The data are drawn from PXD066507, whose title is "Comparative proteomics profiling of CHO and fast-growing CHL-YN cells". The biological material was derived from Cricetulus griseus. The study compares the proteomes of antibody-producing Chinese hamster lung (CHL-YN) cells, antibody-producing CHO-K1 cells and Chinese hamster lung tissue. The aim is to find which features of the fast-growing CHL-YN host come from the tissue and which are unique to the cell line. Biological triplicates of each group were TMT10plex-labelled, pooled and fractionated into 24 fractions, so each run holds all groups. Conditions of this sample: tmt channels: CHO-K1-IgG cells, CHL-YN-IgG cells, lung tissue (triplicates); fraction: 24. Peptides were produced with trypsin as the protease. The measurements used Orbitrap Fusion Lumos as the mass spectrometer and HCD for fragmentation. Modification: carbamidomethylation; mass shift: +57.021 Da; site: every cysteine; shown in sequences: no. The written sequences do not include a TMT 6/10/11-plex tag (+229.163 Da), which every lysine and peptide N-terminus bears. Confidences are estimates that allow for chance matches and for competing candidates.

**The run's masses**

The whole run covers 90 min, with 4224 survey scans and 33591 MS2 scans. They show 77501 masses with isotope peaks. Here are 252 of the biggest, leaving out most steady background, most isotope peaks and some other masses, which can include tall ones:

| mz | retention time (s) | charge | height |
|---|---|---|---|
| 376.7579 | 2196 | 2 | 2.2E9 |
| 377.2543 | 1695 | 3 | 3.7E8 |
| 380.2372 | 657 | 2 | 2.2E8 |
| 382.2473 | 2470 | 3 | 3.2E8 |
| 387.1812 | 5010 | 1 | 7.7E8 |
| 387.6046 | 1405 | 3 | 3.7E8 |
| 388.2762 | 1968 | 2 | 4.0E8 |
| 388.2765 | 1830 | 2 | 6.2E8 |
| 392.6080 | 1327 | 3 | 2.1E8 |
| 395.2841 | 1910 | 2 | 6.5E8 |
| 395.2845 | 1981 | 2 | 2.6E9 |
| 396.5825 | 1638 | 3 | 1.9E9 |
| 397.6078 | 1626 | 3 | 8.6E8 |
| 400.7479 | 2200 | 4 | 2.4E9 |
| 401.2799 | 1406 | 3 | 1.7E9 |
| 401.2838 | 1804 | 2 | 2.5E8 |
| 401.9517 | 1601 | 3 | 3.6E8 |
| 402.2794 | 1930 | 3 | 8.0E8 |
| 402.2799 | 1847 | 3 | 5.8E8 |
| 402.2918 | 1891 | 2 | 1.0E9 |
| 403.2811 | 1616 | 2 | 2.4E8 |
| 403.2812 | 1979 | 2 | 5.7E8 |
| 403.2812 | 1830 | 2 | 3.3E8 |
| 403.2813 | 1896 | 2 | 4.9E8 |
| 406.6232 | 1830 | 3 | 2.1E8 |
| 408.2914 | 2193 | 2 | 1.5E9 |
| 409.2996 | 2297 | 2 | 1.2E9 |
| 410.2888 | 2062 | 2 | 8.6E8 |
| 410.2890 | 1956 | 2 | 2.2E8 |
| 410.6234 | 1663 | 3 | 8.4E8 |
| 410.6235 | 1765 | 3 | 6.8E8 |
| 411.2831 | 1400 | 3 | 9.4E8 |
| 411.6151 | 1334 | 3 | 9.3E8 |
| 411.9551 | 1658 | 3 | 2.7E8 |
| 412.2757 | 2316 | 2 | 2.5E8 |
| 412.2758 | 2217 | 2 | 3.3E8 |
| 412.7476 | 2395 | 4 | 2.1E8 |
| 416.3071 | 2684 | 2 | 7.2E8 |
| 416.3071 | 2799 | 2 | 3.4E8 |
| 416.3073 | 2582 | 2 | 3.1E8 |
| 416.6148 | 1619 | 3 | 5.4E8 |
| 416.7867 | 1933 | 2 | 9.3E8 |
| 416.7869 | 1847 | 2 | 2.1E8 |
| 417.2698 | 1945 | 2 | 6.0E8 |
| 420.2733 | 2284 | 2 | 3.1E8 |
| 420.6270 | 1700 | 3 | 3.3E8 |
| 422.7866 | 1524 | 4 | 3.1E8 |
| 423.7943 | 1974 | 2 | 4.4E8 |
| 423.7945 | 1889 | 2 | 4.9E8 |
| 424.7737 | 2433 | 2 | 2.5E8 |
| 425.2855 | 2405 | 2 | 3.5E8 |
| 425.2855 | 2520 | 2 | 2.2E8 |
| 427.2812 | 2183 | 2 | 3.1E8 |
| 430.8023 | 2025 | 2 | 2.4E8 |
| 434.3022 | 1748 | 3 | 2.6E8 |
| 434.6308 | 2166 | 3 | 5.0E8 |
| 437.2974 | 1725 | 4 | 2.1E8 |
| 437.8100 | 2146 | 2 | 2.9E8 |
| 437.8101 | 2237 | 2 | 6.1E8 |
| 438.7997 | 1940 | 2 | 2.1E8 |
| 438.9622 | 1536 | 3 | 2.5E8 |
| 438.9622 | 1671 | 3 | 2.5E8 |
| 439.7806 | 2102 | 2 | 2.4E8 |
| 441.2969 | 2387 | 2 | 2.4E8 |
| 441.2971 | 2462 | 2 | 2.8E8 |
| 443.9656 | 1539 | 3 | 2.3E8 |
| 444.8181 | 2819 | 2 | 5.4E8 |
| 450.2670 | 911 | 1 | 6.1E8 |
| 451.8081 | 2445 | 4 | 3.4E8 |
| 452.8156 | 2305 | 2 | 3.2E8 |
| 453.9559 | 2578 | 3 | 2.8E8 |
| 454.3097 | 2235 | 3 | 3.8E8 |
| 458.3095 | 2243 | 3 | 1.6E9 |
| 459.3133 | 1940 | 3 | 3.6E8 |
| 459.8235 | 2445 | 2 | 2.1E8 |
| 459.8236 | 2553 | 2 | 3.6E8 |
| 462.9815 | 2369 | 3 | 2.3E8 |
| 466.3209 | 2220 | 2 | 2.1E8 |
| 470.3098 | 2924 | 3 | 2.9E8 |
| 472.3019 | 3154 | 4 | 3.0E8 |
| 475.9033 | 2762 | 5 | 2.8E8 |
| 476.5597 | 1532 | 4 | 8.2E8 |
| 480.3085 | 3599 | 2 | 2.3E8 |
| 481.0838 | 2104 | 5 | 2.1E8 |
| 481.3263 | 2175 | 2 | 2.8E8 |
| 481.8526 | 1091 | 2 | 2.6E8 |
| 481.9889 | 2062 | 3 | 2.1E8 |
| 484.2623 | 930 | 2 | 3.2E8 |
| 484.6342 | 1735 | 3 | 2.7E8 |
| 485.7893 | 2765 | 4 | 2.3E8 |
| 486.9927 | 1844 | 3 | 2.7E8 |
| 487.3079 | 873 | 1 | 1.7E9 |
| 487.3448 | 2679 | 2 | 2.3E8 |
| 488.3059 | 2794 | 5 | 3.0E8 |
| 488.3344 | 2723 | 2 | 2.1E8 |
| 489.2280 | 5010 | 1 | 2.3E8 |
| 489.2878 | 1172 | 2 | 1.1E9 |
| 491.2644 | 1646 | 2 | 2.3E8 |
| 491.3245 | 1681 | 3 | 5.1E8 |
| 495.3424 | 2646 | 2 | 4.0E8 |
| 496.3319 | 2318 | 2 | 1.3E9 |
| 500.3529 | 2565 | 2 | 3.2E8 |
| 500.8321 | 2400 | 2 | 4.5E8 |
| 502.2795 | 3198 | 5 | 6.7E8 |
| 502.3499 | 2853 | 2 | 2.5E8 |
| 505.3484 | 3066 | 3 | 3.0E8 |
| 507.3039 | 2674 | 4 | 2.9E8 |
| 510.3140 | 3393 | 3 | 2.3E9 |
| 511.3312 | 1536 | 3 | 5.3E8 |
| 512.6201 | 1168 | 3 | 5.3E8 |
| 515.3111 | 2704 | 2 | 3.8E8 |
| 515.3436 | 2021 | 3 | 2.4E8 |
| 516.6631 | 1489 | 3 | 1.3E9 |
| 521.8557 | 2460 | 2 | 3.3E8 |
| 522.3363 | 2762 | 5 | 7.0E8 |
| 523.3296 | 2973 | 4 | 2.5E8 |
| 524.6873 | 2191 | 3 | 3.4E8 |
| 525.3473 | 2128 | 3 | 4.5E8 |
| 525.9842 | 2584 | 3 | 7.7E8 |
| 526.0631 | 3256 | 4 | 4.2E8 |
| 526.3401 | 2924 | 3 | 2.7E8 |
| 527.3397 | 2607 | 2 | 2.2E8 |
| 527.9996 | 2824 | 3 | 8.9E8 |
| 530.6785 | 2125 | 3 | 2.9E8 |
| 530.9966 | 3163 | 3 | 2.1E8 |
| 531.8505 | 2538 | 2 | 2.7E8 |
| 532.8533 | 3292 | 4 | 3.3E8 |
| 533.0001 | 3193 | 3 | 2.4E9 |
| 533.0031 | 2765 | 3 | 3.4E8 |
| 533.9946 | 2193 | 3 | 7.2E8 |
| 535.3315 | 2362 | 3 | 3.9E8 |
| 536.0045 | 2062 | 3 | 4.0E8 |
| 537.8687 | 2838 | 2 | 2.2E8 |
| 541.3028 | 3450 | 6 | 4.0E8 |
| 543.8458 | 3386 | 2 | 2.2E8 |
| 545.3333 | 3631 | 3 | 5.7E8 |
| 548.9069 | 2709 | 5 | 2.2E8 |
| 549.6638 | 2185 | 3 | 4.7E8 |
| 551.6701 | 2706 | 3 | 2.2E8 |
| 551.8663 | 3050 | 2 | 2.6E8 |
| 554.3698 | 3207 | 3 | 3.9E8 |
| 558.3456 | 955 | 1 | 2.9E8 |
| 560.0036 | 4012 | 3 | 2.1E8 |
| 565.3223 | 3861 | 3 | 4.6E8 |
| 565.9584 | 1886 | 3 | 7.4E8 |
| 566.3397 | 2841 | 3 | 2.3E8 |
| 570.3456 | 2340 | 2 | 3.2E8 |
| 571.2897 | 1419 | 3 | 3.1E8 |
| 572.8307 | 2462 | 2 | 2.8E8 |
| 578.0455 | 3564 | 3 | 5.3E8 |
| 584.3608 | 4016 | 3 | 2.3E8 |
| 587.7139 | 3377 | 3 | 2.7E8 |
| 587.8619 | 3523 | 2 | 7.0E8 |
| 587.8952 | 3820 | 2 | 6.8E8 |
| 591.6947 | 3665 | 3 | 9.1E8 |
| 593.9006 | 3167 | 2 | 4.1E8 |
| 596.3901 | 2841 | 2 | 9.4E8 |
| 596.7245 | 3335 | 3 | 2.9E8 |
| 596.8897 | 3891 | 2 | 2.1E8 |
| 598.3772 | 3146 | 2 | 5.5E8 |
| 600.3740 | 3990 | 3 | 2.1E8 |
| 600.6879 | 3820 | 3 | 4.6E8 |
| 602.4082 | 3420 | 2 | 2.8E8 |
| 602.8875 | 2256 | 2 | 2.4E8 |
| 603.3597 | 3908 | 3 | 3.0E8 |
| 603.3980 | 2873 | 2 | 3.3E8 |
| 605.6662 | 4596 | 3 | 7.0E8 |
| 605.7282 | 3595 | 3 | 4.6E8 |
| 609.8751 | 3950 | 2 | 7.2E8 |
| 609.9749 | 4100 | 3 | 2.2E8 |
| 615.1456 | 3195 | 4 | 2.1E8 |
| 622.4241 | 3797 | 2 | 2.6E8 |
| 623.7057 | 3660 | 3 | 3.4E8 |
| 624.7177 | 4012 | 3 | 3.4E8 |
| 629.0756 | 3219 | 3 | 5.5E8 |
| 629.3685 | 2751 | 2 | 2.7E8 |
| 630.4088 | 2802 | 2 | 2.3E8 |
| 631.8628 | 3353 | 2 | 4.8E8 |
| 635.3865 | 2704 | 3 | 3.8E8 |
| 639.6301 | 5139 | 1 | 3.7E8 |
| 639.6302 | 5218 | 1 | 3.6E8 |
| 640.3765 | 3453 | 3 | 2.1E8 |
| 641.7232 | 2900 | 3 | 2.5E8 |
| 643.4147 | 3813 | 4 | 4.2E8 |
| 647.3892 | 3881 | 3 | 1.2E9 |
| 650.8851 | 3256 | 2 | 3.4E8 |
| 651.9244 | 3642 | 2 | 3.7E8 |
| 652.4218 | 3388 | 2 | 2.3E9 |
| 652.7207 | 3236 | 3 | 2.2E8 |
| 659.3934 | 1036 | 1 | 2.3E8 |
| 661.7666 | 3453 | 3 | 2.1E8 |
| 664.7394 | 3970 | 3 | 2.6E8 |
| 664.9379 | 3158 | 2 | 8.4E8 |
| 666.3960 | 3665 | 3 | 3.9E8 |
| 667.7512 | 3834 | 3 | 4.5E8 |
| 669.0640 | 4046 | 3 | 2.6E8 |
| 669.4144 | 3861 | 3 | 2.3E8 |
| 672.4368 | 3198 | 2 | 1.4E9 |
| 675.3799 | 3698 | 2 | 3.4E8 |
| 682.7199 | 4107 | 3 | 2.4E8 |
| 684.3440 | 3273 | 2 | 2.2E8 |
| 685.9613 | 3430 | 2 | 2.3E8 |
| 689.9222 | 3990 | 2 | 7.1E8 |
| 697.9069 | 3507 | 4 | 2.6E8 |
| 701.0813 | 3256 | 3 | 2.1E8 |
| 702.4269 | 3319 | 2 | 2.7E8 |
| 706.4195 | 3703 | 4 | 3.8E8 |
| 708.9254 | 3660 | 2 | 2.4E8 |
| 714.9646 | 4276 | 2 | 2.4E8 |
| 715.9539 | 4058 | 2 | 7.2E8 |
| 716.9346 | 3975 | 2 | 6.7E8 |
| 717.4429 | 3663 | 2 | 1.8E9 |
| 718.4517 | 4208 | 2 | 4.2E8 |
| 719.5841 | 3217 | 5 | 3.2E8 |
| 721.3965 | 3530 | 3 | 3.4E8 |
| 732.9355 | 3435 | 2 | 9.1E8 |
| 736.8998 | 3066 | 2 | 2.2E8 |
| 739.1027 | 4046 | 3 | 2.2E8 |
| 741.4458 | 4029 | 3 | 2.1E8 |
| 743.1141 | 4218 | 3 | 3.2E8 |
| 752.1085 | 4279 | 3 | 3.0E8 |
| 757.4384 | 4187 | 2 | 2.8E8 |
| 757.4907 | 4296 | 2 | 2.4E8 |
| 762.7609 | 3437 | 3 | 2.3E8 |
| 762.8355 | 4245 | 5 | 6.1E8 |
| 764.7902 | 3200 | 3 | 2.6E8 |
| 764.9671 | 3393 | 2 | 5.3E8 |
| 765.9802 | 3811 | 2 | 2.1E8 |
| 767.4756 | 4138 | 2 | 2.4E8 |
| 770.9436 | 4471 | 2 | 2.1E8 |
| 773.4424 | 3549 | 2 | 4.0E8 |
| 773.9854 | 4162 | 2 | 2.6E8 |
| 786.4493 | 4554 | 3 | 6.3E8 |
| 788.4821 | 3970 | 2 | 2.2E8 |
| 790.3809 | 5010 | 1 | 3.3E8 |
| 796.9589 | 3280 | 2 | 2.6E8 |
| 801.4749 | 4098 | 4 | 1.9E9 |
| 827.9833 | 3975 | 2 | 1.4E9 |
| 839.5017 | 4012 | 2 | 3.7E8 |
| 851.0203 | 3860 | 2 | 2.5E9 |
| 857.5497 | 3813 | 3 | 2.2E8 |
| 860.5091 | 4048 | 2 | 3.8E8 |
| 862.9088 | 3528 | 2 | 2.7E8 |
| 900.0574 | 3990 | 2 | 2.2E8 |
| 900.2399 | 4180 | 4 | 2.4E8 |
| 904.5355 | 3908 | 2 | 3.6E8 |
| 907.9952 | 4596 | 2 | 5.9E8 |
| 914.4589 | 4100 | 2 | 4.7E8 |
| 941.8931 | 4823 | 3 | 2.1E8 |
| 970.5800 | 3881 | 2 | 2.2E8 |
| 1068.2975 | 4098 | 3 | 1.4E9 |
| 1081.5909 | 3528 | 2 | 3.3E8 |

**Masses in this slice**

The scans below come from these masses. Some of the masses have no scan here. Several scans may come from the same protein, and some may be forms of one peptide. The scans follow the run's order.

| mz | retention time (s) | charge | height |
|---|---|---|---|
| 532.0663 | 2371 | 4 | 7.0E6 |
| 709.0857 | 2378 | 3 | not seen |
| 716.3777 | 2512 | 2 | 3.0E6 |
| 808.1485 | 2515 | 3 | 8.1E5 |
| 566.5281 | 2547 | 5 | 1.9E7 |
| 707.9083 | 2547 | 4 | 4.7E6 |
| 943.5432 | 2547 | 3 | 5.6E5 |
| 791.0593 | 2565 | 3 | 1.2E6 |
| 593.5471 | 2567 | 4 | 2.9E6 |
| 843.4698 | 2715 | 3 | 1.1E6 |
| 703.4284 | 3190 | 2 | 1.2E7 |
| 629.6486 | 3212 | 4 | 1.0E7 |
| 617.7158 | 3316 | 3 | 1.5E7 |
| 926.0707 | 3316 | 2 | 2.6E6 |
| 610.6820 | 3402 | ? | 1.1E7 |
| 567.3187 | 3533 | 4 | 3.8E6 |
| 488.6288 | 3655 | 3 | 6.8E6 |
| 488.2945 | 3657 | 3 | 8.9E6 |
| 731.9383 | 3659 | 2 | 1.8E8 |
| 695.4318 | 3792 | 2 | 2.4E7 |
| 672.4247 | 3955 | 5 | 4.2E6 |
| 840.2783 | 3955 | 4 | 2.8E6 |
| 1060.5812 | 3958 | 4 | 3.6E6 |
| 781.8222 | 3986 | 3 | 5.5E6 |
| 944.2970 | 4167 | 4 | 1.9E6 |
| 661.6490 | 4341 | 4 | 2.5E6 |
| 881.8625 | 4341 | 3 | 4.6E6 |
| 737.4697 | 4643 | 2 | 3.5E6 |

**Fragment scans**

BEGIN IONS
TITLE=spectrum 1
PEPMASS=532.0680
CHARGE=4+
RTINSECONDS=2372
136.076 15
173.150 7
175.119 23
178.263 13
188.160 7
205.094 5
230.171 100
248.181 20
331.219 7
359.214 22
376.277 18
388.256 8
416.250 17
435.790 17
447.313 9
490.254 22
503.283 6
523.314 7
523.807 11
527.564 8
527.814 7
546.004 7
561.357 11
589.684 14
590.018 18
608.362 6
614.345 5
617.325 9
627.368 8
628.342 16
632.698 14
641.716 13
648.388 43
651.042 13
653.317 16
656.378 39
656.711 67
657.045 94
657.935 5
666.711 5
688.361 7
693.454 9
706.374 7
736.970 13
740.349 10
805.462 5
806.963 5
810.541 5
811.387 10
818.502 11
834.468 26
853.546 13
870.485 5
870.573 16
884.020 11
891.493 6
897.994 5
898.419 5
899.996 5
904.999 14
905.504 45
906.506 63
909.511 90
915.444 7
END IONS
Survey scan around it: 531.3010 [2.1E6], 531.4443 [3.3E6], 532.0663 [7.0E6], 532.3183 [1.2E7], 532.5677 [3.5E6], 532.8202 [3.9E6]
Labelled peaks:
175.119 y(1)
870.573 y(6)
435.790 y(6)²⁺
657.935 y(8)²⁺
693.454 y(9)²⁺
736.970 y(10)²⁺
818.502 y(11)²⁺
546.004 y(11)³⁺
884.020 y(12)²⁺
589.684 y(12)³⁺
359.214 b(1)
490.254 b(2)
653.317 b(3)
740.349 b(4)
811.387 b(5)
898.419 b(6)
628.342 b(7)²⁺
608.362 b(10)³⁺
627.368 b(11)³⁺
651.042 b(12)³⁺
853.546 y(6)-NH3
331.219 a(1)
527.564 precursor-H2O⁴⁺
527.814 precursor-NH3⁴⁺
136.076 Imm-Y
230.171 cleaved tag
590.018 y(12)³⁺ M+1
Interpretation: EMYSASKPLKGAR, probability 0.99

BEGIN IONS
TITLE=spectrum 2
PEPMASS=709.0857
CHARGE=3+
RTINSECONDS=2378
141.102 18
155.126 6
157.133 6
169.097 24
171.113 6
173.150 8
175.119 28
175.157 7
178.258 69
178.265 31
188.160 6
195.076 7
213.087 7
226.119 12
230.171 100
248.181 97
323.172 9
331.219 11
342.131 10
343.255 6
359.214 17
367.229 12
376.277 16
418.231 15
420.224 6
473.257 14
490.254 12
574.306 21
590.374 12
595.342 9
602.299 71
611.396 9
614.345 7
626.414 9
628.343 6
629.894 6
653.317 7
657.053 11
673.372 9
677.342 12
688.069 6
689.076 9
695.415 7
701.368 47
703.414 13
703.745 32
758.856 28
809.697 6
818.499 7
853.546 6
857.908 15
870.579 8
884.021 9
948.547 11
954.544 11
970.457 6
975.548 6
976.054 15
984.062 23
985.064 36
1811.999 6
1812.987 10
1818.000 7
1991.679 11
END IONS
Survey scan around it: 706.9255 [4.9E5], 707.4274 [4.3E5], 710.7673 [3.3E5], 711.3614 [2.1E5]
The same neutral mass as scan 1, in a different charge state and at about the same time. Recurring here: scan 1's b(1), b(2), b(3), b(7)²⁺, y(1), y(6), y(11)²⁺ and y(12)²⁺.
Labelled peaks:
175.119 y(1)
870.579 y(6)
818.499 y(11)²⁺
884.021 y(12)²⁺
359.214 b(1)
490.254 b(2)
653.317 b(3)
628.343 b(7)²⁺
853.546 y(6)-NH3
331.219 a(1)
703.414 precursor-NH3³⁺
230.171 cleaved tag
703.745 precursor-NH3³⁺ M+1
Interpretation: EMYSASKPLKGAR, probability 0.90

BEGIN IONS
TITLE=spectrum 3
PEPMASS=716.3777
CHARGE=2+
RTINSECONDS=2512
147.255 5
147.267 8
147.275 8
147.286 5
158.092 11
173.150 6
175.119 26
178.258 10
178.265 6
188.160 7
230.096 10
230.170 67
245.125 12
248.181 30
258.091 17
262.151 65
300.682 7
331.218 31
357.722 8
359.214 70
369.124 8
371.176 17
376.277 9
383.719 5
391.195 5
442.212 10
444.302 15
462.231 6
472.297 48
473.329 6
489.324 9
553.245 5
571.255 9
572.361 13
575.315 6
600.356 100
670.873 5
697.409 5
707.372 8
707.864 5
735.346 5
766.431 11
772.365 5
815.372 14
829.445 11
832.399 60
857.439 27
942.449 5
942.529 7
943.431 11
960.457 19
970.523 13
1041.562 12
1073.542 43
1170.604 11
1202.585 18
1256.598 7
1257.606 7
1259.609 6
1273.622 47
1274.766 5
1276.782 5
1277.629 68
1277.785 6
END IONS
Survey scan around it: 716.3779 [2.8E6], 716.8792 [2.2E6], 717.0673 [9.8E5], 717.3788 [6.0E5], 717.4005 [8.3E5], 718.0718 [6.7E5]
Labelled peaks:
175.119 y(1)
262.151 y(2)
391.195 y(3)
462.231 y(4)
575.315 y(5)
735.346 y(6)
832.399 y(7)
960.457 y(8)
1073.542 y(9)
359.214 b(1)
472.297 b(2)
600.356 b(3)
697.409 b(4)
857.439 b(5)
970.523 b(6)
1041.562 b(7)
1170.604 b(8)
158.092 y(1)-NH3
245.125 y(2)-NH3
815.372 y(7)-NH3
942.449 y(8)-H2O
943.431 y(8)-NH3
331.218 a(1)
444.302 a(2)
572.361 a(3)
829.445 a(5)
942.529 a(6)
707.372 precursor-H2O²⁺
707.864 precursor-NH3²⁺
230.096 int(PC-CO)
258.091 int(PC)
371.176 int(PCL)
442.212 int(PCLA)
571.255 int(PCLAE)
230.170 cleaved tag
Interpretation: EIQPCLAESR, probability 0.99

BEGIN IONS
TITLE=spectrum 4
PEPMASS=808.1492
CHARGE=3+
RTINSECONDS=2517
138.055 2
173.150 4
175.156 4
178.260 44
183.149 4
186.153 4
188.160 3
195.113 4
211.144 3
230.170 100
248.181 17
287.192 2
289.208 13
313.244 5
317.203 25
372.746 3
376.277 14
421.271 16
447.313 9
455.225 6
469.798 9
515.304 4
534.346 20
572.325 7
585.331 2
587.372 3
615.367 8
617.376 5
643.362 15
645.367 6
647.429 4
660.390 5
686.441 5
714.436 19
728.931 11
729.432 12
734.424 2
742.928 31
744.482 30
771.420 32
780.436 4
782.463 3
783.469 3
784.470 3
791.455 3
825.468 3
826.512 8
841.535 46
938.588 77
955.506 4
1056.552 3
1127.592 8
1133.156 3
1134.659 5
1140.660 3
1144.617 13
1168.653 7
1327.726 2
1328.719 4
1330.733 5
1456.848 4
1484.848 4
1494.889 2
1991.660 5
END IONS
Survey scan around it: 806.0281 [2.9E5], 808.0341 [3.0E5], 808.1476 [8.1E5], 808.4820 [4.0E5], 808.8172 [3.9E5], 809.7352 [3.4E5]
Labelled peaks:
376.277 y(1)
447.313 y(2)
534.346 y(3)
647.429 y(4)
744.482 y(5)
372.746 y(5)²⁺
841.535 y(6)
421.271 y(6)²⁺
938.588 y(7)
469.798 y(7)²⁺
826.512 y(12)²⁺
317.203 b(1)
515.304 b(3)
572.325 b(4)
643.362 b(5)
771.420 b(6)
955.506 b(8)
1056.552 b(9)
1127.592 b(10)
1484.848 b(11)
742.928 b(11)²⁺
791.455 b(12)²⁺
289.208 a(1)
615.367 a(5)
1456.848 a(11)
183.149 int(PL-CO)
195.113 int(PP)
211.144 int(PL)
455.225 int(PTGAQ)
714.436 int(PSTAK)
230.170 cleaved tag
Interpretation: SPTGAQPSTAKPPPLSAK, probability 0.99

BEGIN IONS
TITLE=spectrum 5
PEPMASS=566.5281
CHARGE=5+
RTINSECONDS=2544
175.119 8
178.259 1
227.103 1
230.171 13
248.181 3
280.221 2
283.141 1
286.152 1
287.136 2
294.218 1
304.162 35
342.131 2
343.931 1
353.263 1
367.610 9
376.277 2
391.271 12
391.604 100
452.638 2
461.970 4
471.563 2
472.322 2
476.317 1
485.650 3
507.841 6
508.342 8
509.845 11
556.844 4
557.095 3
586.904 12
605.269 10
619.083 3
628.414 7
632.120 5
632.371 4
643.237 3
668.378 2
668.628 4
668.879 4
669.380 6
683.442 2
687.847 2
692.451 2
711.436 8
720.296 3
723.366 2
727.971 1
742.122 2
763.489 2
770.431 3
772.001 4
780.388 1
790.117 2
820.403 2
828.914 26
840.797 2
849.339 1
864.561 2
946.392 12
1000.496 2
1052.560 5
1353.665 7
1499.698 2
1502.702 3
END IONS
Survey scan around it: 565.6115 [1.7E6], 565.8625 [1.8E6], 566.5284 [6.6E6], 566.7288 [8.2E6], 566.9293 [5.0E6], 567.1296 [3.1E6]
Labelled peaks:
175.119 y(1)
304.162 y(2)
605.269 y(4)
720.296 y(5)
849.339 y(6)
946.392 y(7)
687.847 y(9)²⁺
723.366 y(10)²⁺
780.388 y(11)²⁺
828.914 y(12)²⁺
294.218 b(1)²⁺
353.263 b(3)³⁺
586.904 b(4)²⁺
391.604 b(4)³⁺
692.451 b(6)²⁺
461.970 b(6)³⁺
727.971 b(7)²⁺
485.650 b(7)³⁺
763.489 b(8)²⁺
628.414 b(9)³⁺
742.122 b(12)³⁺
286.152 y(2)-H2O
287.136 y(2)-NH3
820.403 y(12)-NH3²⁺
683.442 b(6)-H2O²⁺
227.103 int(PE)
283.141 int(PNA)
342.131 int(PED)
643.237 int(PEDWD)
711.436 int(PNAAK)
230.171 cleaved tag
Interpretation: KIKDPNAAKPEDWDER, probability 0.99

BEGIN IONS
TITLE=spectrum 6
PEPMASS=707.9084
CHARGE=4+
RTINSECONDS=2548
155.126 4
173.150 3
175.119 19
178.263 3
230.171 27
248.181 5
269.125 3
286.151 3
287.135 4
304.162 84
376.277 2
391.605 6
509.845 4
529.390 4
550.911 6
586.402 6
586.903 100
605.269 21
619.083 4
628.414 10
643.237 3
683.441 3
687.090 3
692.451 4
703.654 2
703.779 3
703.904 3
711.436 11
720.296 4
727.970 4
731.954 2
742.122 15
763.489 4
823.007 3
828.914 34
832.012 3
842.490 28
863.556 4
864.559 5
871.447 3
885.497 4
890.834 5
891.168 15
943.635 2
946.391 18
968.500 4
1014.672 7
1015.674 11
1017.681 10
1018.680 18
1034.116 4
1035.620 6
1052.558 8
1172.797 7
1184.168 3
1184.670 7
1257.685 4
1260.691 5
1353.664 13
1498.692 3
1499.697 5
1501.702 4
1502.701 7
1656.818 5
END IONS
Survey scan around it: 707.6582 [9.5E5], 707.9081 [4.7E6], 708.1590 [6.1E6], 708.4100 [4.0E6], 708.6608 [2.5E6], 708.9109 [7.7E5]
The same neutral mass as scan 5, at another charge and at about the same time. The peaks in common include that scan's b(9)³⁺, b(12)³⁺, y(1), y(2), y(4), y(5), y(7) and y(12)²⁺.
Labelled peaks:
175.119 y(1)
304.162 y(2)
605.269 y(4)
720.296 y(5)
946.391 y(7)
1656.818 y(12)
828.914 y(12)²⁺
529.390 b(3)²⁺
1172.797 b(4)
586.903 b(4)²⁺
391.605 b(4)³⁺
692.451 b(6)²⁺
727.970 b(7)²⁺
763.489 b(8)²⁺
628.414 b(9)³⁺
703.779 b(11)³⁺
742.122 b(12)³⁺
842.490 b(14)³⁺
885.497 b(15)³⁺
286.151 y(2)-H2O
287.135 y(2)-NH3
683.441 b(6)-H2O²⁺
703.654 precursor-NH3⁴⁺
643.237 int(PEDWD)
711.436 int(PNAAK)
230.171 cleaved tag
703.904 precursor-NH3⁴⁺ M+1
Interpretation: KIKDPNAAKPEDWDER, probability 0.99

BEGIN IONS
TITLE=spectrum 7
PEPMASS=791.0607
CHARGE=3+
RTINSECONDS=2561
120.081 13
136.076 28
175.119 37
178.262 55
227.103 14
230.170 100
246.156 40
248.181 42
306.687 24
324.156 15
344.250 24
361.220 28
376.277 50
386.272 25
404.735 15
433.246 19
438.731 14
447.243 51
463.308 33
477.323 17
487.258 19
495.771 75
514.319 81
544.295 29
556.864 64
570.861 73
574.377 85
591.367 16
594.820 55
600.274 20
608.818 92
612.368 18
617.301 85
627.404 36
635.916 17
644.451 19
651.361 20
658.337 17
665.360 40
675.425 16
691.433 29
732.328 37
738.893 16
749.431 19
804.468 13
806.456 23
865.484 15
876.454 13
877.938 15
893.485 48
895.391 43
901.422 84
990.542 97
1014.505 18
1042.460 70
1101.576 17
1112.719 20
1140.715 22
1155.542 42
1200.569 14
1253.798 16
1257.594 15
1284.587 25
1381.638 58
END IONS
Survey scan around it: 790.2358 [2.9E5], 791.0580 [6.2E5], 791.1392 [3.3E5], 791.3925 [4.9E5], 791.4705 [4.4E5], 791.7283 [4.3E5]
Labelled peaks:
175.119 y(1)
246.156 y(2)
617.301 y(5)
732.328 y(6)
895.391 y(7)
1042.460 y(8)
1155.542 y(9)
1284.587 y(10)
1381.638 y(11)
386.272 b(1)
612.368 b(3)
306.687 b(3)²⁺
749.431 b(4)
893.485 b(6)
447.243 b(6)²⁺
990.542 b(7)
495.771 b(7)²⁺
544.295 b(8)²⁺
608.818 b(9)²⁺
665.360 b(10)²⁺
738.893 b(11)²⁺
877.938 b(13)²⁺
600.274 y(5)-NH3
876.454 b(6)-NH3
438.731 b(6)-NH3²⁺
487.258 b(7)-NH3²⁺
865.484 a(6)
227.103 int(PE)
324.156 int(PPE)
120.081 Imm-F
136.076 Imm-Y
230.170 cleaved tag
Interpretation: RPEHSGPPELFYDQNEAR, probability 0.99

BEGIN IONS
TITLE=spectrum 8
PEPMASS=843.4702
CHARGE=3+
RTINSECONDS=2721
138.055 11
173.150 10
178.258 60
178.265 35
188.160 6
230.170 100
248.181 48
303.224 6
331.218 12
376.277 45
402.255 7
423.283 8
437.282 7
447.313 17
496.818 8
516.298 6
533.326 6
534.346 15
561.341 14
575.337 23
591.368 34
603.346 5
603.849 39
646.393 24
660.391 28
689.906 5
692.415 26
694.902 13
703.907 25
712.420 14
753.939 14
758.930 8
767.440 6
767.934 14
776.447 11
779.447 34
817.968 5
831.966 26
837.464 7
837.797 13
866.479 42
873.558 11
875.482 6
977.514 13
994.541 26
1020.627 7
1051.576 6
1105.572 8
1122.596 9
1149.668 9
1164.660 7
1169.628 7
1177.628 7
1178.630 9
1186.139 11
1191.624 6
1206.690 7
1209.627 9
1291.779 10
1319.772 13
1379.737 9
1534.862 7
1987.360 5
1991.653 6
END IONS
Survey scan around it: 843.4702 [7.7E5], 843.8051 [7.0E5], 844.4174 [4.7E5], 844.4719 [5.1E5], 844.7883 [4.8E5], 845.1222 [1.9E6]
Labelled peaks:
376.277 y(1)
447.313 y(2)
534.346 y(3)
591.368 y(4)
692.415 y(5)
779.447 y(6)
866.479 y(7)
994.541 y(8)
1122.596 y(9)
1209.627 y(10)
1379.737 y(12)
331.218 b(1)
402.255 b(2)
516.298 b(3)
873.558 b(4)
437.282 b(4)²⁺
1020.627 b(5)
1149.668 b(6)
575.337 b(6)²⁺
1206.690 b(7)
603.849 b(7)²⁺
1319.772 b(8)
660.391 b(8)²⁺
703.907 b(9)²⁺
1534.862 b(10)
767.934 b(10)²⁺
831.966 b(11)²⁺
875.482 b(12)²⁺
977.514 y(8)-NH3
1105.572 y(9)-NH3
1191.624 y(10)-H2O
694.902 b(9)-H2O²⁺
758.930 b(10)-H2O²⁺
303.224 a(1)
1291.779 a(8)
837.464 precursor-H2O³⁺
837.797 precursor-NH3³⁺
230.170 cleaved tag
Interpretation: TANKFEGLSQQSSTGSAK, probability 0.99

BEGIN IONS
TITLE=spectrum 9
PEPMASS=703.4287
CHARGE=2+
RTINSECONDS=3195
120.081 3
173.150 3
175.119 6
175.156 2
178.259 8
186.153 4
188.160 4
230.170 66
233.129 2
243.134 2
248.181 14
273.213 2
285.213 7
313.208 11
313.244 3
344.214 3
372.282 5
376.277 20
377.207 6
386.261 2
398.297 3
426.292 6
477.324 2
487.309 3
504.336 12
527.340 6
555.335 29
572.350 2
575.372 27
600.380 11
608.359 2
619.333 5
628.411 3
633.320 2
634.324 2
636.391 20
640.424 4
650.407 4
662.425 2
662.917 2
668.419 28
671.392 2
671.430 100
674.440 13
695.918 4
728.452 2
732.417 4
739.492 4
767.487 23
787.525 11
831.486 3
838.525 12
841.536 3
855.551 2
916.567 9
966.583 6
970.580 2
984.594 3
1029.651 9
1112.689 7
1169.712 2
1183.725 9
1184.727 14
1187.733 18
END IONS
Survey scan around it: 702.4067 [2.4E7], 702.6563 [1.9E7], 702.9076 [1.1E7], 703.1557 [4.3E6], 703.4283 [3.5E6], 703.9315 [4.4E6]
Labelled peaks:
376.277 y(1)
504.336 y(2)
575.372 y(3)
674.440 y(4)
787.525 y(5)
916.567 y(6)
1029.651 y(7)
377.207 b(1)
619.333 b(3)
732.417 b(4)
831.486 b(5)
487.309 y(2)-NH3
426.292 b(2)-CH4SO
555.335 b(3)-CH4SO
668.419 b(4)-CH4SO
767.487 b(5)-CH4SO
838.525 b(6)-CH4SO
966.583 b(7)-CH4SO
671.430 precursor-CH4SO²⁺
230.170 cleaved tag
Interpretation: M[+15.9949]LELVAQK, probability 0.99

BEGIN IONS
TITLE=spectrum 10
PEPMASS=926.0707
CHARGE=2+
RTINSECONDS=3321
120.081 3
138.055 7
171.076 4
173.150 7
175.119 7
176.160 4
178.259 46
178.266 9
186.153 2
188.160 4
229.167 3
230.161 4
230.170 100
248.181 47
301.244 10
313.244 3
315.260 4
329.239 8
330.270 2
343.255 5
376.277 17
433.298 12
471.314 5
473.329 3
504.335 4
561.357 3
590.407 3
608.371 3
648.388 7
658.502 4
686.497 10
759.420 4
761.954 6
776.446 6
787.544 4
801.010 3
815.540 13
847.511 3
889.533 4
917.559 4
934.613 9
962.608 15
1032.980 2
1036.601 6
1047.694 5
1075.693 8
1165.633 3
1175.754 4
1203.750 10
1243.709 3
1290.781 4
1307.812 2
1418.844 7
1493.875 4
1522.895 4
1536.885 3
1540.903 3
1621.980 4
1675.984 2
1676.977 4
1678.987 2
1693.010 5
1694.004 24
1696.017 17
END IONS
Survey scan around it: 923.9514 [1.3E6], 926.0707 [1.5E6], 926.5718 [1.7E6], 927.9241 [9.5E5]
Labelled peaks:
376.277 y(1)
433.298 y(2)
561.357 y(3)
648.388 y(4)
776.446 y(5)
889.533 y(6)
1036.601 y(7)
1165.633 y(8)
1522.895 y(9)
761.954 y(9)²⁺
329.239 b(1)
686.497 b(2)
815.540 b(3)
962.608 b(4)
1075.693 b(5)
1203.750 b(6)
1290.781 b(7)
1418.844 b(8)
759.420 y(5)-NH3
301.244 a(1)
658.502 a(2)
787.544 a(3)
934.613 a(4)
1047.694 a(5)
1175.754 a(6)
917.559 precursor-NH3²⁺
120.081 Imm-F
230.170 cleaved tag
Interpretation: VKEFLQSQGK, probability 0.99

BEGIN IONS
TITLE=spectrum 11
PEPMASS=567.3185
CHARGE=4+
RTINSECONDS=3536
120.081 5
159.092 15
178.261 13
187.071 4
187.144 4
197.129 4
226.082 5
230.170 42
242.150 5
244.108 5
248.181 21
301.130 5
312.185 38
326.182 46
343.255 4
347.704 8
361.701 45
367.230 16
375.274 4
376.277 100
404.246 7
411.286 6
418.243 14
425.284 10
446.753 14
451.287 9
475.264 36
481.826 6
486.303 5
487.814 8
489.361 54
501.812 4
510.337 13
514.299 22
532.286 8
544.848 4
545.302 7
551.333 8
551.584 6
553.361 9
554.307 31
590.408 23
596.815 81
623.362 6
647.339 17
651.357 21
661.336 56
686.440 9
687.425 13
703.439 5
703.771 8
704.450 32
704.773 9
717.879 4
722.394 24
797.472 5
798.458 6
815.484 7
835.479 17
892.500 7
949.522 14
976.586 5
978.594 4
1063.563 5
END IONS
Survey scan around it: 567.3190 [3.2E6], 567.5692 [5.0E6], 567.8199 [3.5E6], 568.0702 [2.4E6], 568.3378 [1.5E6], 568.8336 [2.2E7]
Labelled peaks:
376.277 y(1)
489.361 y(2)
590.408 y(3)
704.450 y(4)
367.230 b(1)
514.299 b(2)
651.357 b(3)
326.182 b(3)²⁺
722.394 b(4)
361.701 b(4)²⁺
835.479 b(5)
418.243 b(5)²⁺
892.500 b(6)
446.753 b(6)²⁺
949.522 b(7)
475.264 b(7)²⁺
596.815 b(9)²⁺
661.336 b(10)²⁺
717.879 b(11)²⁺
686.440 y(4)-H2O
687.425 y(4)-NH3
815.484 y(5)-NH3
486.303 a(2)
623.362 a(3)
187.071 int(GE)
242.150 int(LQ)
244.108 int(GW)
301.130 int(GGW)
120.081 Imm-F
159.092 Imm-W
230.170 cleaved tag
Interpretation: HFHALGGWGELQNTIK, probability 0.99

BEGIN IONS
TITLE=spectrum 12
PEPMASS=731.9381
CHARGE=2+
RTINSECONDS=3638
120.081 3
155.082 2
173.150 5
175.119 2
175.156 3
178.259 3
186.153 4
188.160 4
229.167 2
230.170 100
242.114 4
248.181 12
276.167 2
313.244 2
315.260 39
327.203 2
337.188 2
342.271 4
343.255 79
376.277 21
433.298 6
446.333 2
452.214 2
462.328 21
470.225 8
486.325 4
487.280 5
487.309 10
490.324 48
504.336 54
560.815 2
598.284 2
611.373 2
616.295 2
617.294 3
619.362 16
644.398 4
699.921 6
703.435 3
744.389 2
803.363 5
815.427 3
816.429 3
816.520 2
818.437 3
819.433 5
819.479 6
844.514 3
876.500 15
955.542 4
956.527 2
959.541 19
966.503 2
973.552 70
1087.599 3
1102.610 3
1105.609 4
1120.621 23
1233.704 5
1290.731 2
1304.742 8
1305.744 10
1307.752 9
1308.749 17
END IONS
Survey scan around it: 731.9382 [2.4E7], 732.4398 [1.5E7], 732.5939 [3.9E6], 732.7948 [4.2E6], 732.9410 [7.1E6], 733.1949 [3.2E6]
Labelled peaks:
376.277 y(1)
504.336 y(2)
619.362 y(3)
819.479 y(5)
876.500 y(6)
973.552 y(7)
487.280 y(7)²⁺
1120.621 y(8)
560.815 y(8)²⁺
343.255 b(1)
490.324 b(2)
644.398 b(4)
844.514 b(6)
959.541 b(7)
1087.599 b(8)
486.325 y(2)-H2O
487.309 y(2)-NH3
955.542 y(7)-H2O
956.527 y(7)-NH3
1102.610 y(8)-H2O
315.260 a(1)
462.328 a(2)
816.520 a(6)
155.082 int(PG)
242.114 int(PGS)
470.225 int(PGSLD)
598.284 int(PGSLDQ)
120.081 Imm-F
230.170 cleaved tag
Interpretation: LFPGSLDQK, probability 0.99

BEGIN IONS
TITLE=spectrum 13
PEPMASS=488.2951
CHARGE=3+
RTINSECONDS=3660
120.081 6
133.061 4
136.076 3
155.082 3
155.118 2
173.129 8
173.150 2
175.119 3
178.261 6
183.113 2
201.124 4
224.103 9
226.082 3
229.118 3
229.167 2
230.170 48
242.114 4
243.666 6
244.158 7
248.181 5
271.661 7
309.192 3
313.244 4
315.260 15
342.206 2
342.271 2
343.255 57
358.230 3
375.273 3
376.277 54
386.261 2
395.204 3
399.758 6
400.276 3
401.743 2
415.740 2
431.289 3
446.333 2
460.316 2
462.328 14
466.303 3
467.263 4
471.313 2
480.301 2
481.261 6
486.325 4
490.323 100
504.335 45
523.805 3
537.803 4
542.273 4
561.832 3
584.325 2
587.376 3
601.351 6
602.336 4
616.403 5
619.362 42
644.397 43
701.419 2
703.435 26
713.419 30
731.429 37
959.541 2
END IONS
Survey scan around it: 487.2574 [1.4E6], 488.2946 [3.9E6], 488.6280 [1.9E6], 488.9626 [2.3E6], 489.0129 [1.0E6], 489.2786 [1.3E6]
The same neutral mass as scan 12, in a different charge state and at about the same time. Shared peaks include that scan's b(1), b(2), b(4), b(7), y(1), y(2) and y(3).
Labelled peaks:
376.277 y(1)
504.335 y(2)
619.362 y(3)
343.255 b(1)
490.323 b(2)
587.376 b(3)
644.397 b(4)
731.429 b(5)
959.541 b(7)
486.325 y(2)-H2O
244.158 y(2)-NH3²⁺
601.351 y(3)-H2O
602.336 y(3)-NH3
713.419 b(5)-H2O
315.260 a(1)
462.328 a(2)
616.403 a(4)
703.435 a(5)
155.082 int(PG)
173.129 int(SL-CO)
183.113 int(SL-H2O)
201.124 int(SL)
224.103 int(PGS-H2O)
229.118 int(LD)
242.114 int(PGS)
120.081 Imm-F
230.170 cleaved tag
Interpretation: LFPGSLDQK, probability 0.99

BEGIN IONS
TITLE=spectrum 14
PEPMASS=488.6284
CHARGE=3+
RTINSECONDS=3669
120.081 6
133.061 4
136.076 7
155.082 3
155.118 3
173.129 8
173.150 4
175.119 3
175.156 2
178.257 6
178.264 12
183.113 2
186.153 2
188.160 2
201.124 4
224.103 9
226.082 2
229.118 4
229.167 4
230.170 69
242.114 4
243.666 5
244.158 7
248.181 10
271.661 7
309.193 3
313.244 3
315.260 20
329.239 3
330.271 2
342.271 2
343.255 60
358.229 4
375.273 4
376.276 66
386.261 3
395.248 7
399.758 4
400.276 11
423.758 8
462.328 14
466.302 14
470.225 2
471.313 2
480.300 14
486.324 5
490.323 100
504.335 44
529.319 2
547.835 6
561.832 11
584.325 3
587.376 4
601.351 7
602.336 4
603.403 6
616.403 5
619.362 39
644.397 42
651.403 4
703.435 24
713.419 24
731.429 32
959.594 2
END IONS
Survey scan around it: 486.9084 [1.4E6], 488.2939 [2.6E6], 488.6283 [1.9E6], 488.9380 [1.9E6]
Labelled peaks:
376.276 y(1)
504.335 y(2)
619.362 y(3)
343.255 b(1)
490.323 b(2)
587.376 b(3)
644.397 b(4)
731.429 b(5)
486.324 y(2)-H2O
244.158 y(2)-NH3²⁺
601.351 y(3)-H2O
602.336 y(3)-NH3
713.419 b(5)-H2O
315.260 a(1)
462.328 a(2)
616.403 a(4)
703.435 a(5)
155.082 int(PG)
173.129 int(SL-CO)
183.113 int(SL-H2O)
201.124 int(SL)
224.103 int(PGS-H2O)
229.118 int(LD)
242.114 int(PGS)
470.225 int(PGSLD)
120.081 Imm-F
230.170 cleaved tag
Interpretation: LFPGSLDQK isolated at M+1, probability 0.99

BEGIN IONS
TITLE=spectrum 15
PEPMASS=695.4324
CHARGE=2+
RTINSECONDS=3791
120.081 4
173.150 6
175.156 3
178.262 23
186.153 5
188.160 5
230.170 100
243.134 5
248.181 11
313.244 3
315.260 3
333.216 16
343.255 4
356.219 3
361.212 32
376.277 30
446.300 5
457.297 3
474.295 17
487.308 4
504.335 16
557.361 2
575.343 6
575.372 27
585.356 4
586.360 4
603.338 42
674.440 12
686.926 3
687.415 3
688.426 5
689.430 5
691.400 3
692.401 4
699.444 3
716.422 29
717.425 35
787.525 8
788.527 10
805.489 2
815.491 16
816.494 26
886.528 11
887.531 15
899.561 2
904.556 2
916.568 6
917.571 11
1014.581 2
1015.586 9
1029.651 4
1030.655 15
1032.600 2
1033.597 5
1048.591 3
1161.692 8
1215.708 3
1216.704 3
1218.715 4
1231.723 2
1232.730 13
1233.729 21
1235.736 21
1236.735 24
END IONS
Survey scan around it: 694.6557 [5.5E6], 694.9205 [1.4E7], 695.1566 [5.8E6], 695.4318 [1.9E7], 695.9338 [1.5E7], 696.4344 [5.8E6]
Relative to scan 9, this peptide measures about 15.99 Da lighter. The peaks in common include that scan's y(1), y(2), y(3), y(4), y(5), y(6) and y(7). Shifted by that mass: that scan's b(1) to 361.212, b(3) to 603.338, b(4) to 716.422, b(5) to 815.491.
Labelled peaks:
376.277 y(1)
504.335 y(2)
575.372 y(3)
674.440 y(4)
787.525 y(5)
916.568 y(6)
1029.651 y(7)
361.212 b(1)
474.295 b(2)
603.338 b(3)
716.422 b(4)
815.491 b(5)
886.528 b(6)
1014.581 b(7)
487.308 y(2)-NH3
557.361 y(3)-H2O
333.216 a(1)
446.300 a(2)
575.343 a(3)
688.426 a(4)
356.219 int(LEL)
230.170 cleaved tag
Interpretation: MLELVAQK, probability 0.99

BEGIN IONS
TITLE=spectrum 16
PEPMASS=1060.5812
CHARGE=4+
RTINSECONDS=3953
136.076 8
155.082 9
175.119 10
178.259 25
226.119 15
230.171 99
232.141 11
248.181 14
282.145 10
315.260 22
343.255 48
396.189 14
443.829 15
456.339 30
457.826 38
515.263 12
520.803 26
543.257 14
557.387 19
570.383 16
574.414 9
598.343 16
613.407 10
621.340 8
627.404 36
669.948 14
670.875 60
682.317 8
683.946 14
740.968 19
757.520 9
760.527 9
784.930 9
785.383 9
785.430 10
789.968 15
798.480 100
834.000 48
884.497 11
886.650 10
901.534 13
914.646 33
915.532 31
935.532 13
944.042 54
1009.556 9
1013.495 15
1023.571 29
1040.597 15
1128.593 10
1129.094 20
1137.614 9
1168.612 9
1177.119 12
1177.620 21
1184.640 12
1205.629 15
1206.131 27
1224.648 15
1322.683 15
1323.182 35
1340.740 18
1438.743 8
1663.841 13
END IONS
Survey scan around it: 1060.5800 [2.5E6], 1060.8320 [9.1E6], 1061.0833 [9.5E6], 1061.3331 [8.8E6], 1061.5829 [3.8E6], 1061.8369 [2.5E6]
Labelled peaks:
175.119 y(1)
232.141 y(2)
1040.597 y(10)
520.803 y(10)²⁺
621.340 y(12)²⁺
1340.740 y(13)
670.875 y(13)²⁺
784.930 y(15)²⁺
1128.593 y(21)²⁺
1177.119 y(22)²⁺
1205.629 y(23)²⁺
1322.683 y(25)²⁺
343.255 b(1)
456.339 b(2)
557.387 b(3)
914.646 b(4)
457.826 b(4)²⁺
570.383 b(6)²⁺
627.404 b(7)²⁺
683.946 b(8)²⁺
740.968 b(9)²⁺
798.480 b(10)²⁺
834.000 b(11)²⁺
915.532 b(12)²⁺
944.042 b(13)²⁺
598.343 y(6)-NH3
1023.571 y(10)-NH3
1137.614 y(11)-NH3
1224.648 y(12)-NH3
1438.743 y(14)-NH3
1168.612 y(22)-NH3²⁺
789.968 b(10)-NH3²⁺
935.532 b(13)-NH3²⁺
315.260 a(1)
886.650 a(4)
155.082 int(GP)
226.119 int(PQ)
282.145 int(PPS)
396.189 int(PPSN)
543.257 int(PPSNF)
682.317 int(PQNLND)
136.076 Imm-Y
230.171 cleaved tag
785.430 y(15)²⁺ M+1
1129.094 y(21)²⁺ M+1
1177.620 y(22)²⁺ M+1
1206.131 y(23)²⁺ M+1
1323.182 y(25)²⁺ M+1
Interpretation: LITKPQNLNDAYGPPSNFLEIDVSNPQTVGVGR[+14.0157]GR, probability 0.85

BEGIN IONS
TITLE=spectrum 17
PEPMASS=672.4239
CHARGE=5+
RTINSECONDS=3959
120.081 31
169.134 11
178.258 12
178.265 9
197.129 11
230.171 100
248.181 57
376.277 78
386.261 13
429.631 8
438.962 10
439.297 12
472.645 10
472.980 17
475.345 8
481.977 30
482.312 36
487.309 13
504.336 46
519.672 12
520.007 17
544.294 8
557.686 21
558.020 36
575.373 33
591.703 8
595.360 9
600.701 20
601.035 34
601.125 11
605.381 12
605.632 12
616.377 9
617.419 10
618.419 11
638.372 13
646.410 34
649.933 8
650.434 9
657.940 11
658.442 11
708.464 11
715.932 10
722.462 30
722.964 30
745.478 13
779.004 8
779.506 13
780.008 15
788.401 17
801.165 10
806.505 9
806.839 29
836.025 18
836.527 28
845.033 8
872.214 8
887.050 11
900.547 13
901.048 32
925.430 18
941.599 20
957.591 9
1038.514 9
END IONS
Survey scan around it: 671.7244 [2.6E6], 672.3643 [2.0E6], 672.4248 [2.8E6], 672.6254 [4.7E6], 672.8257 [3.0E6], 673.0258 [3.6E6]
Labelled peaks:
376.277 y(1)
504.336 y(2)
575.373 y(3)
646.410 y(4)
745.478 y(5)
941.599 y(7)
649.933 y(8)²⁺
780.008 y(10)²⁺
657.940 b(5)²⁺
438.962 b(5)³⁺
722.462 b(6)²⁺
481.977 b(6)³⁺
779.004 b(7)²⁺
519.672 b(7)³⁺
836.025 b(8)²⁺
557.686 b(8)³⁺
900.547 b(9)²⁺
600.701 b(9)³⁺
806.505 b(12)³⁺
487.309 y(2)-NH3
618.419 int(LFK)
120.081 Imm-F
230.171 cleaved tag
439.297 b(5)³⁺ M+1
482.312 b(6)³⁺ M+1
520.007 b(7)³⁺ M+1
558.020 b(8)³⁺ M+1
601.035 b(9)³⁺ M+1
650.434 y(8)²⁺ M+1
658.442 b(5)²⁺ M+1
722.964 b(6)²⁺ M+1
779.506 b(7)²⁺ M+1
836.527 b(8)²⁺ M+1
Interpretation: KKELQELNELFKPVVAAQK, probability 0.99

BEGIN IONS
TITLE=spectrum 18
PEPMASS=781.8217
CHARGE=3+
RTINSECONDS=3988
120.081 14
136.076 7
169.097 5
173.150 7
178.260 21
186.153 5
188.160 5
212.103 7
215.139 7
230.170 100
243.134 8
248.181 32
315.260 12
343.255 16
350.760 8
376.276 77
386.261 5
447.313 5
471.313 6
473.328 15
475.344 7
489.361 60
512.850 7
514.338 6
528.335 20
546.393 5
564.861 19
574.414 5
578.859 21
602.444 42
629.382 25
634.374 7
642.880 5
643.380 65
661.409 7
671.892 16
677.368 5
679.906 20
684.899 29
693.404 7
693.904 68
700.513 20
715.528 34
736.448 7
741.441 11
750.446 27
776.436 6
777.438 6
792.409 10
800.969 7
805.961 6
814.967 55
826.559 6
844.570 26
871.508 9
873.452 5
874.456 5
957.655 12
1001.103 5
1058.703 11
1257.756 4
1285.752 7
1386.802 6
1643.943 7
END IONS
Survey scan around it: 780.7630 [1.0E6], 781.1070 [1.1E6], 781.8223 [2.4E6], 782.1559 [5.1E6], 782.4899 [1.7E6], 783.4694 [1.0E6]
Labelled peaks:
376.276 y(1)
489.361 y(2)
602.444 y(3)
715.528 y(4)
844.570 y(5)
957.655 y(6)
1058.703 y(7)
1643.943 y(13)
1001.103 y(14)²⁺
343.255 b(1)
700.513 b(2)
350.760 b(2)²⁺
471.313 b(5)²⁺
528.335 b(6)²⁺
578.859 b(7)²⁺
1285.752 b(8)
643.380 b(8)²⁺
1386.802 b(9)
693.904 b(9)²⁺
750.446 b(10)²⁺
814.967 b(11)²⁺
871.508 b(12)²⁺
826.559 y(5)-H2O
693.404 y(10)-NH3²⁺
634.374 b(8)-H2O²⁺
684.899 b(9)-H2O²⁺
741.441 b(10)-H2O²⁺
805.961 b(11)-H2O²⁺
315.260 a(1)
1257.756 a(8)
215.139 int(TL)
243.134 int(LE)
230.170 cleaved tag
Interpretation: IKPSGNTETLELLLK, probability 0.99

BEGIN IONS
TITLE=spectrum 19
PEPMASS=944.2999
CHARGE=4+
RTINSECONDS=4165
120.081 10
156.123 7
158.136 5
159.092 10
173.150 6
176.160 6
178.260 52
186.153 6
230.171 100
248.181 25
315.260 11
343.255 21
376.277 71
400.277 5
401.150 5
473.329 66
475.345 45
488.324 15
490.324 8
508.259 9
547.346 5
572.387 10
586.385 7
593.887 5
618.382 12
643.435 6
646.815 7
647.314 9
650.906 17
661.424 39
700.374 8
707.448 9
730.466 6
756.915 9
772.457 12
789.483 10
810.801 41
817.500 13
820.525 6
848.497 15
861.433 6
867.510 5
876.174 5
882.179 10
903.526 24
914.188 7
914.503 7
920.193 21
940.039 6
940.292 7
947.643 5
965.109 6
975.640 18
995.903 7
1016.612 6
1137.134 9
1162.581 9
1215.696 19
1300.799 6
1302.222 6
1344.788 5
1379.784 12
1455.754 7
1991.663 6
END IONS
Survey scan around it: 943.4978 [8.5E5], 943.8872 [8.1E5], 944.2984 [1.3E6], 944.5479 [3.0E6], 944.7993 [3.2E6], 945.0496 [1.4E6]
Labelled peaks:
376.277 y(1)
475.345 y(2)
661.424 y(3)
789.483 y(4)
903.526 y(5)
1016.612 y(6)
1344.788 y(9)
343.255 b(1)
490.324 b(2)
547.346 b(3)
618.382 b(4)
975.640 b(5)
488.324 b(5)²⁺
586.385 b(7)²⁺
1300.799 b(8)
650.906 b(8)²⁺
707.448 b(9)²⁺
965.109 b(12)²⁺
772.457 b(15)³⁺
1215.696 b(16)²⁺
810.801 b(16)³⁺
848.497 b(17)³⁺
882.179 b(18)³⁺
1379.784 b(19)²⁺
920.193 b(19)³⁺
995.903 b(21)³⁺
315.260 a(1)
947.643 a(5)
940.039 precursor-NH3⁴⁺
120.081 Imm-F
159.092 Imm-W
230.171 cleaved tag
940.292 precursor-NH3⁴⁺ M+1
Interpretation: LFGAKPVELTGKQEEDLTNINQWVK, probability 0.99
Probably co-isolated: VAM[+15.9949]QDATAQMAM[+15.9949]LQFISSGLPK (3+, m/z 943.50): b(2) 400.277, y(2) 473.329, y(4) 643.435, y(5) 730.466, y(6) 817.500, b(6) 861.433

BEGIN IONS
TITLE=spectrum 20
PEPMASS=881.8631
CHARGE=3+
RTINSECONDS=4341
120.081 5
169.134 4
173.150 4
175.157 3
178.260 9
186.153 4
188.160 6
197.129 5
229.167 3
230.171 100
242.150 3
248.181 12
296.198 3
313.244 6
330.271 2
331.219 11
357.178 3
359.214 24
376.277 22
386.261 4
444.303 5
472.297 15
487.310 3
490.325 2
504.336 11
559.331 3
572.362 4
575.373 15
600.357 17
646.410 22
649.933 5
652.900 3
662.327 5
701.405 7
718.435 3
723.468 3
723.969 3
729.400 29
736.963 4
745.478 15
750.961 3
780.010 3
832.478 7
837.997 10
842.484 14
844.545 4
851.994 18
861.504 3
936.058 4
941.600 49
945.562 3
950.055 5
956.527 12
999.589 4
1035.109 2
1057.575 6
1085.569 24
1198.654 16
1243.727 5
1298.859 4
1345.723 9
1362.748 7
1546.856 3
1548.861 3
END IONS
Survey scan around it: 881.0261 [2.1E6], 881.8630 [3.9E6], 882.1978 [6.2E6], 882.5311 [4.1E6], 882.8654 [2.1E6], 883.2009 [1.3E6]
Against scan 17, the neutral mass is about 714.52 Da lighter. Recurring here: that scan's y(1), y(2), y(3), y(4), y(5), y(7), y(8)²⁺ and y(10)²⁺.
Labelled peaks:
376.277 y(1)
504.336 y(2)
575.373 y(3)
646.410 y(4)
745.478 y(5)
844.545 y(6)
941.600 y(7)
1298.859 y(8)
649.933 y(8)²⁺
723.468 y(9)²⁺
780.010 y(10)²⁺
359.214 b(1)
472.297 b(2)
600.357 b(3)
729.400 b(4)
842.484 b(5)
956.527 b(6)
1085.569 b(7)
1198.654 b(8)
1345.723 b(9)
851.994 b(10)²⁺
950.055 b(12)²⁺
999.589 b(13)²⁺
1035.109 b(14)²⁺
487.310 y(2)-NH3
331.219 a(1)
444.303 a(2)
572.362 a(3)
701.405 a(4)
1057.575 a(7)
169.134 int(PV-CO)
197.129 int(PV)
242.150 int(LQ)
296.198 int(PVV)
357.178 int(ELN)
120.081 Imm-F
230.171 cleaved tag
723.969 y(9)²⁺ M+1
Interpretation: ELQELNELFKPVVAAQK, probability 0.99

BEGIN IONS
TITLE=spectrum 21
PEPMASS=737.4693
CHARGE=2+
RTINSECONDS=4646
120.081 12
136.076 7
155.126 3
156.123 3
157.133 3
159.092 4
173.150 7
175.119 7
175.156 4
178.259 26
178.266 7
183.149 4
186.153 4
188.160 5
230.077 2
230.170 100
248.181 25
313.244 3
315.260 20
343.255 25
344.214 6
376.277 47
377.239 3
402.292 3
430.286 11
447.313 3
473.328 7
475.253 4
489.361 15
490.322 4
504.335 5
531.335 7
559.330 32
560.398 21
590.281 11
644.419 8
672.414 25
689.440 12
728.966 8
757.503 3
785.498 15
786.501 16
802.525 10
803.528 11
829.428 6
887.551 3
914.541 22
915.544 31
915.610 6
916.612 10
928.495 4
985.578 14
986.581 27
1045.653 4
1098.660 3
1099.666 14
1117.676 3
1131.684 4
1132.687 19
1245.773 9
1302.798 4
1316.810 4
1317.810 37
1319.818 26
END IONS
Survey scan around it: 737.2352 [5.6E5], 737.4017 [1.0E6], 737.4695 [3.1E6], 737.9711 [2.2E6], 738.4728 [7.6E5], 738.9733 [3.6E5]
Labelled peaks:
376.277 y(1)
489.361 y(2)
560.398 y(3)
689.440 y(4)
802.525 y(5)
915.610 y(6)
1131.684 y(8)
343.255 b(1)
430.286 b(2)
559.330 b(3)
672.414 b(4)
785.498 b(5)
914.541 b(6)
985.578 b(7)
1098.660 b(8)
315.260 a(1)
402.292 a(2)
531.335 a(3)
644.419 a(4)
757.503 a(5)
230.170 cleaved tag
Interpretation: LSELLEAIK, probability 0.99

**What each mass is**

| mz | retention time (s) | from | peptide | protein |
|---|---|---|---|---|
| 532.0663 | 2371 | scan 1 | EMYSASKPLKGAR | Ahcy |
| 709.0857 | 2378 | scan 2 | EMYSASKPLKGAR | Ahcy |
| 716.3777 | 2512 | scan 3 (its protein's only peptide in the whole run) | EIQPCLAESR | Rnf40 (rests on one peptide) |
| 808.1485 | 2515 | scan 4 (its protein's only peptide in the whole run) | SPTGAQPSTAKPPPLSAK | Irf2bp2 (rests on one peptide) |
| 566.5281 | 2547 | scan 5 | KIKDPNAAKPEDWDER | a variant or close relative of CALR |
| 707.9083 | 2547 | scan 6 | KIKDPNAAKPEDWDER | a variant or close relative of CALR |
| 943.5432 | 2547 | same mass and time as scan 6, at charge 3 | KIKDPNAAKPEDWDER | a variant or close relative of CALR |
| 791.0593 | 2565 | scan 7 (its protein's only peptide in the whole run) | RPEHSGPPELFYDQNEAR | 18S rRNA (guanine-N(7))-methyltransferase (G3HA07) (rests on one peptide) |
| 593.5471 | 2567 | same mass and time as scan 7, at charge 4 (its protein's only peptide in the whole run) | RPEHSGPPELFYDQNEAR | 18S rRNA (guanine-N(7))-methyltransferase (G3HA07) (rests on one peptide) |
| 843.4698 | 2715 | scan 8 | TANKFEGLSQQSSTGSAK | Asap1 |
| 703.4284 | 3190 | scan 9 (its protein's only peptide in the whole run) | M[+15.9949]LELVAQK | UBX domain-containing protein 1 (A0A061IF88) (rests on one peptide) |
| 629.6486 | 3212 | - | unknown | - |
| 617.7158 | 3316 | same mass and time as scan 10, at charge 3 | VKEFLQSQGK | Rnpep |
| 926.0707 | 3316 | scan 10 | VKEFLQSQGK | Rnpep |
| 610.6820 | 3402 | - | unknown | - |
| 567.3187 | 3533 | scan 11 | HFHALGGWGELQNTIK | Lta4h |
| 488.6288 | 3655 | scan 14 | LFPGSLDQK isolated at M+1 | CALR |
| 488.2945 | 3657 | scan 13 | LFPGSLDQK | CALR |
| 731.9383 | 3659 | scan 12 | LFPGSLDQK | CALR |
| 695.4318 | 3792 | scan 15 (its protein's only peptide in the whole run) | MLELVAQK | UBX domain-containing protein 1 (A0A061IF88) (rests on one peptide) |
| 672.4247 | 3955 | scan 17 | KKELQELNELFKPVVAAQK | Zc3h15 |
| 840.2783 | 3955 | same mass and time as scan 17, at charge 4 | KKELQELNELFKPVVAAQK | Zc3h15 |
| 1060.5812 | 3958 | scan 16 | LITKPQNLNDAYGPPSNFLEIDVSNPQTVGVGR[+14.0157]GR | Snx3 |
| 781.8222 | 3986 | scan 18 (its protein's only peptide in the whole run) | IKPSGNTETLELLLK | Poly(A) RNA polymerase, mitochondrial (A0A8C2MDN0) (rests on one peptide) |
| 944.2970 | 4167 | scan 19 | LFGAKPVELTGKQEEDLTNINQWVK | Serpinf2 |
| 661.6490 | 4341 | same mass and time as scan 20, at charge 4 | ELQELNELFKPVVAAQK | Zc3h15 |
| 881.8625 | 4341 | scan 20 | ELQELNELFKPVVAAQK | Zc3h15 |
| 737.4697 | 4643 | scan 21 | LSELLEAIK | Asap1 |

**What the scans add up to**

- Scans 5, 6, 12, 13 and 14: 2 peptides of Calreticulin (CALR, Q8K3H7) or of its close relatives.
- Scans 8 and 21: 2 peptides of Arf-GAP with SH3 domain, ANK repeat and PH domain-containing protein 1 isoform X6 (Asap1, A0A9J7HA55). These scans cover residues 517-525 and 823-840 of its 1086 residues.
- Scans 17 and 20: 2 peptides of Zinc finger CCCH domain-containing protein 15 (Zc3h15, A0A3L7HGA2). These scans cover residues 75-93 of its 426 residues.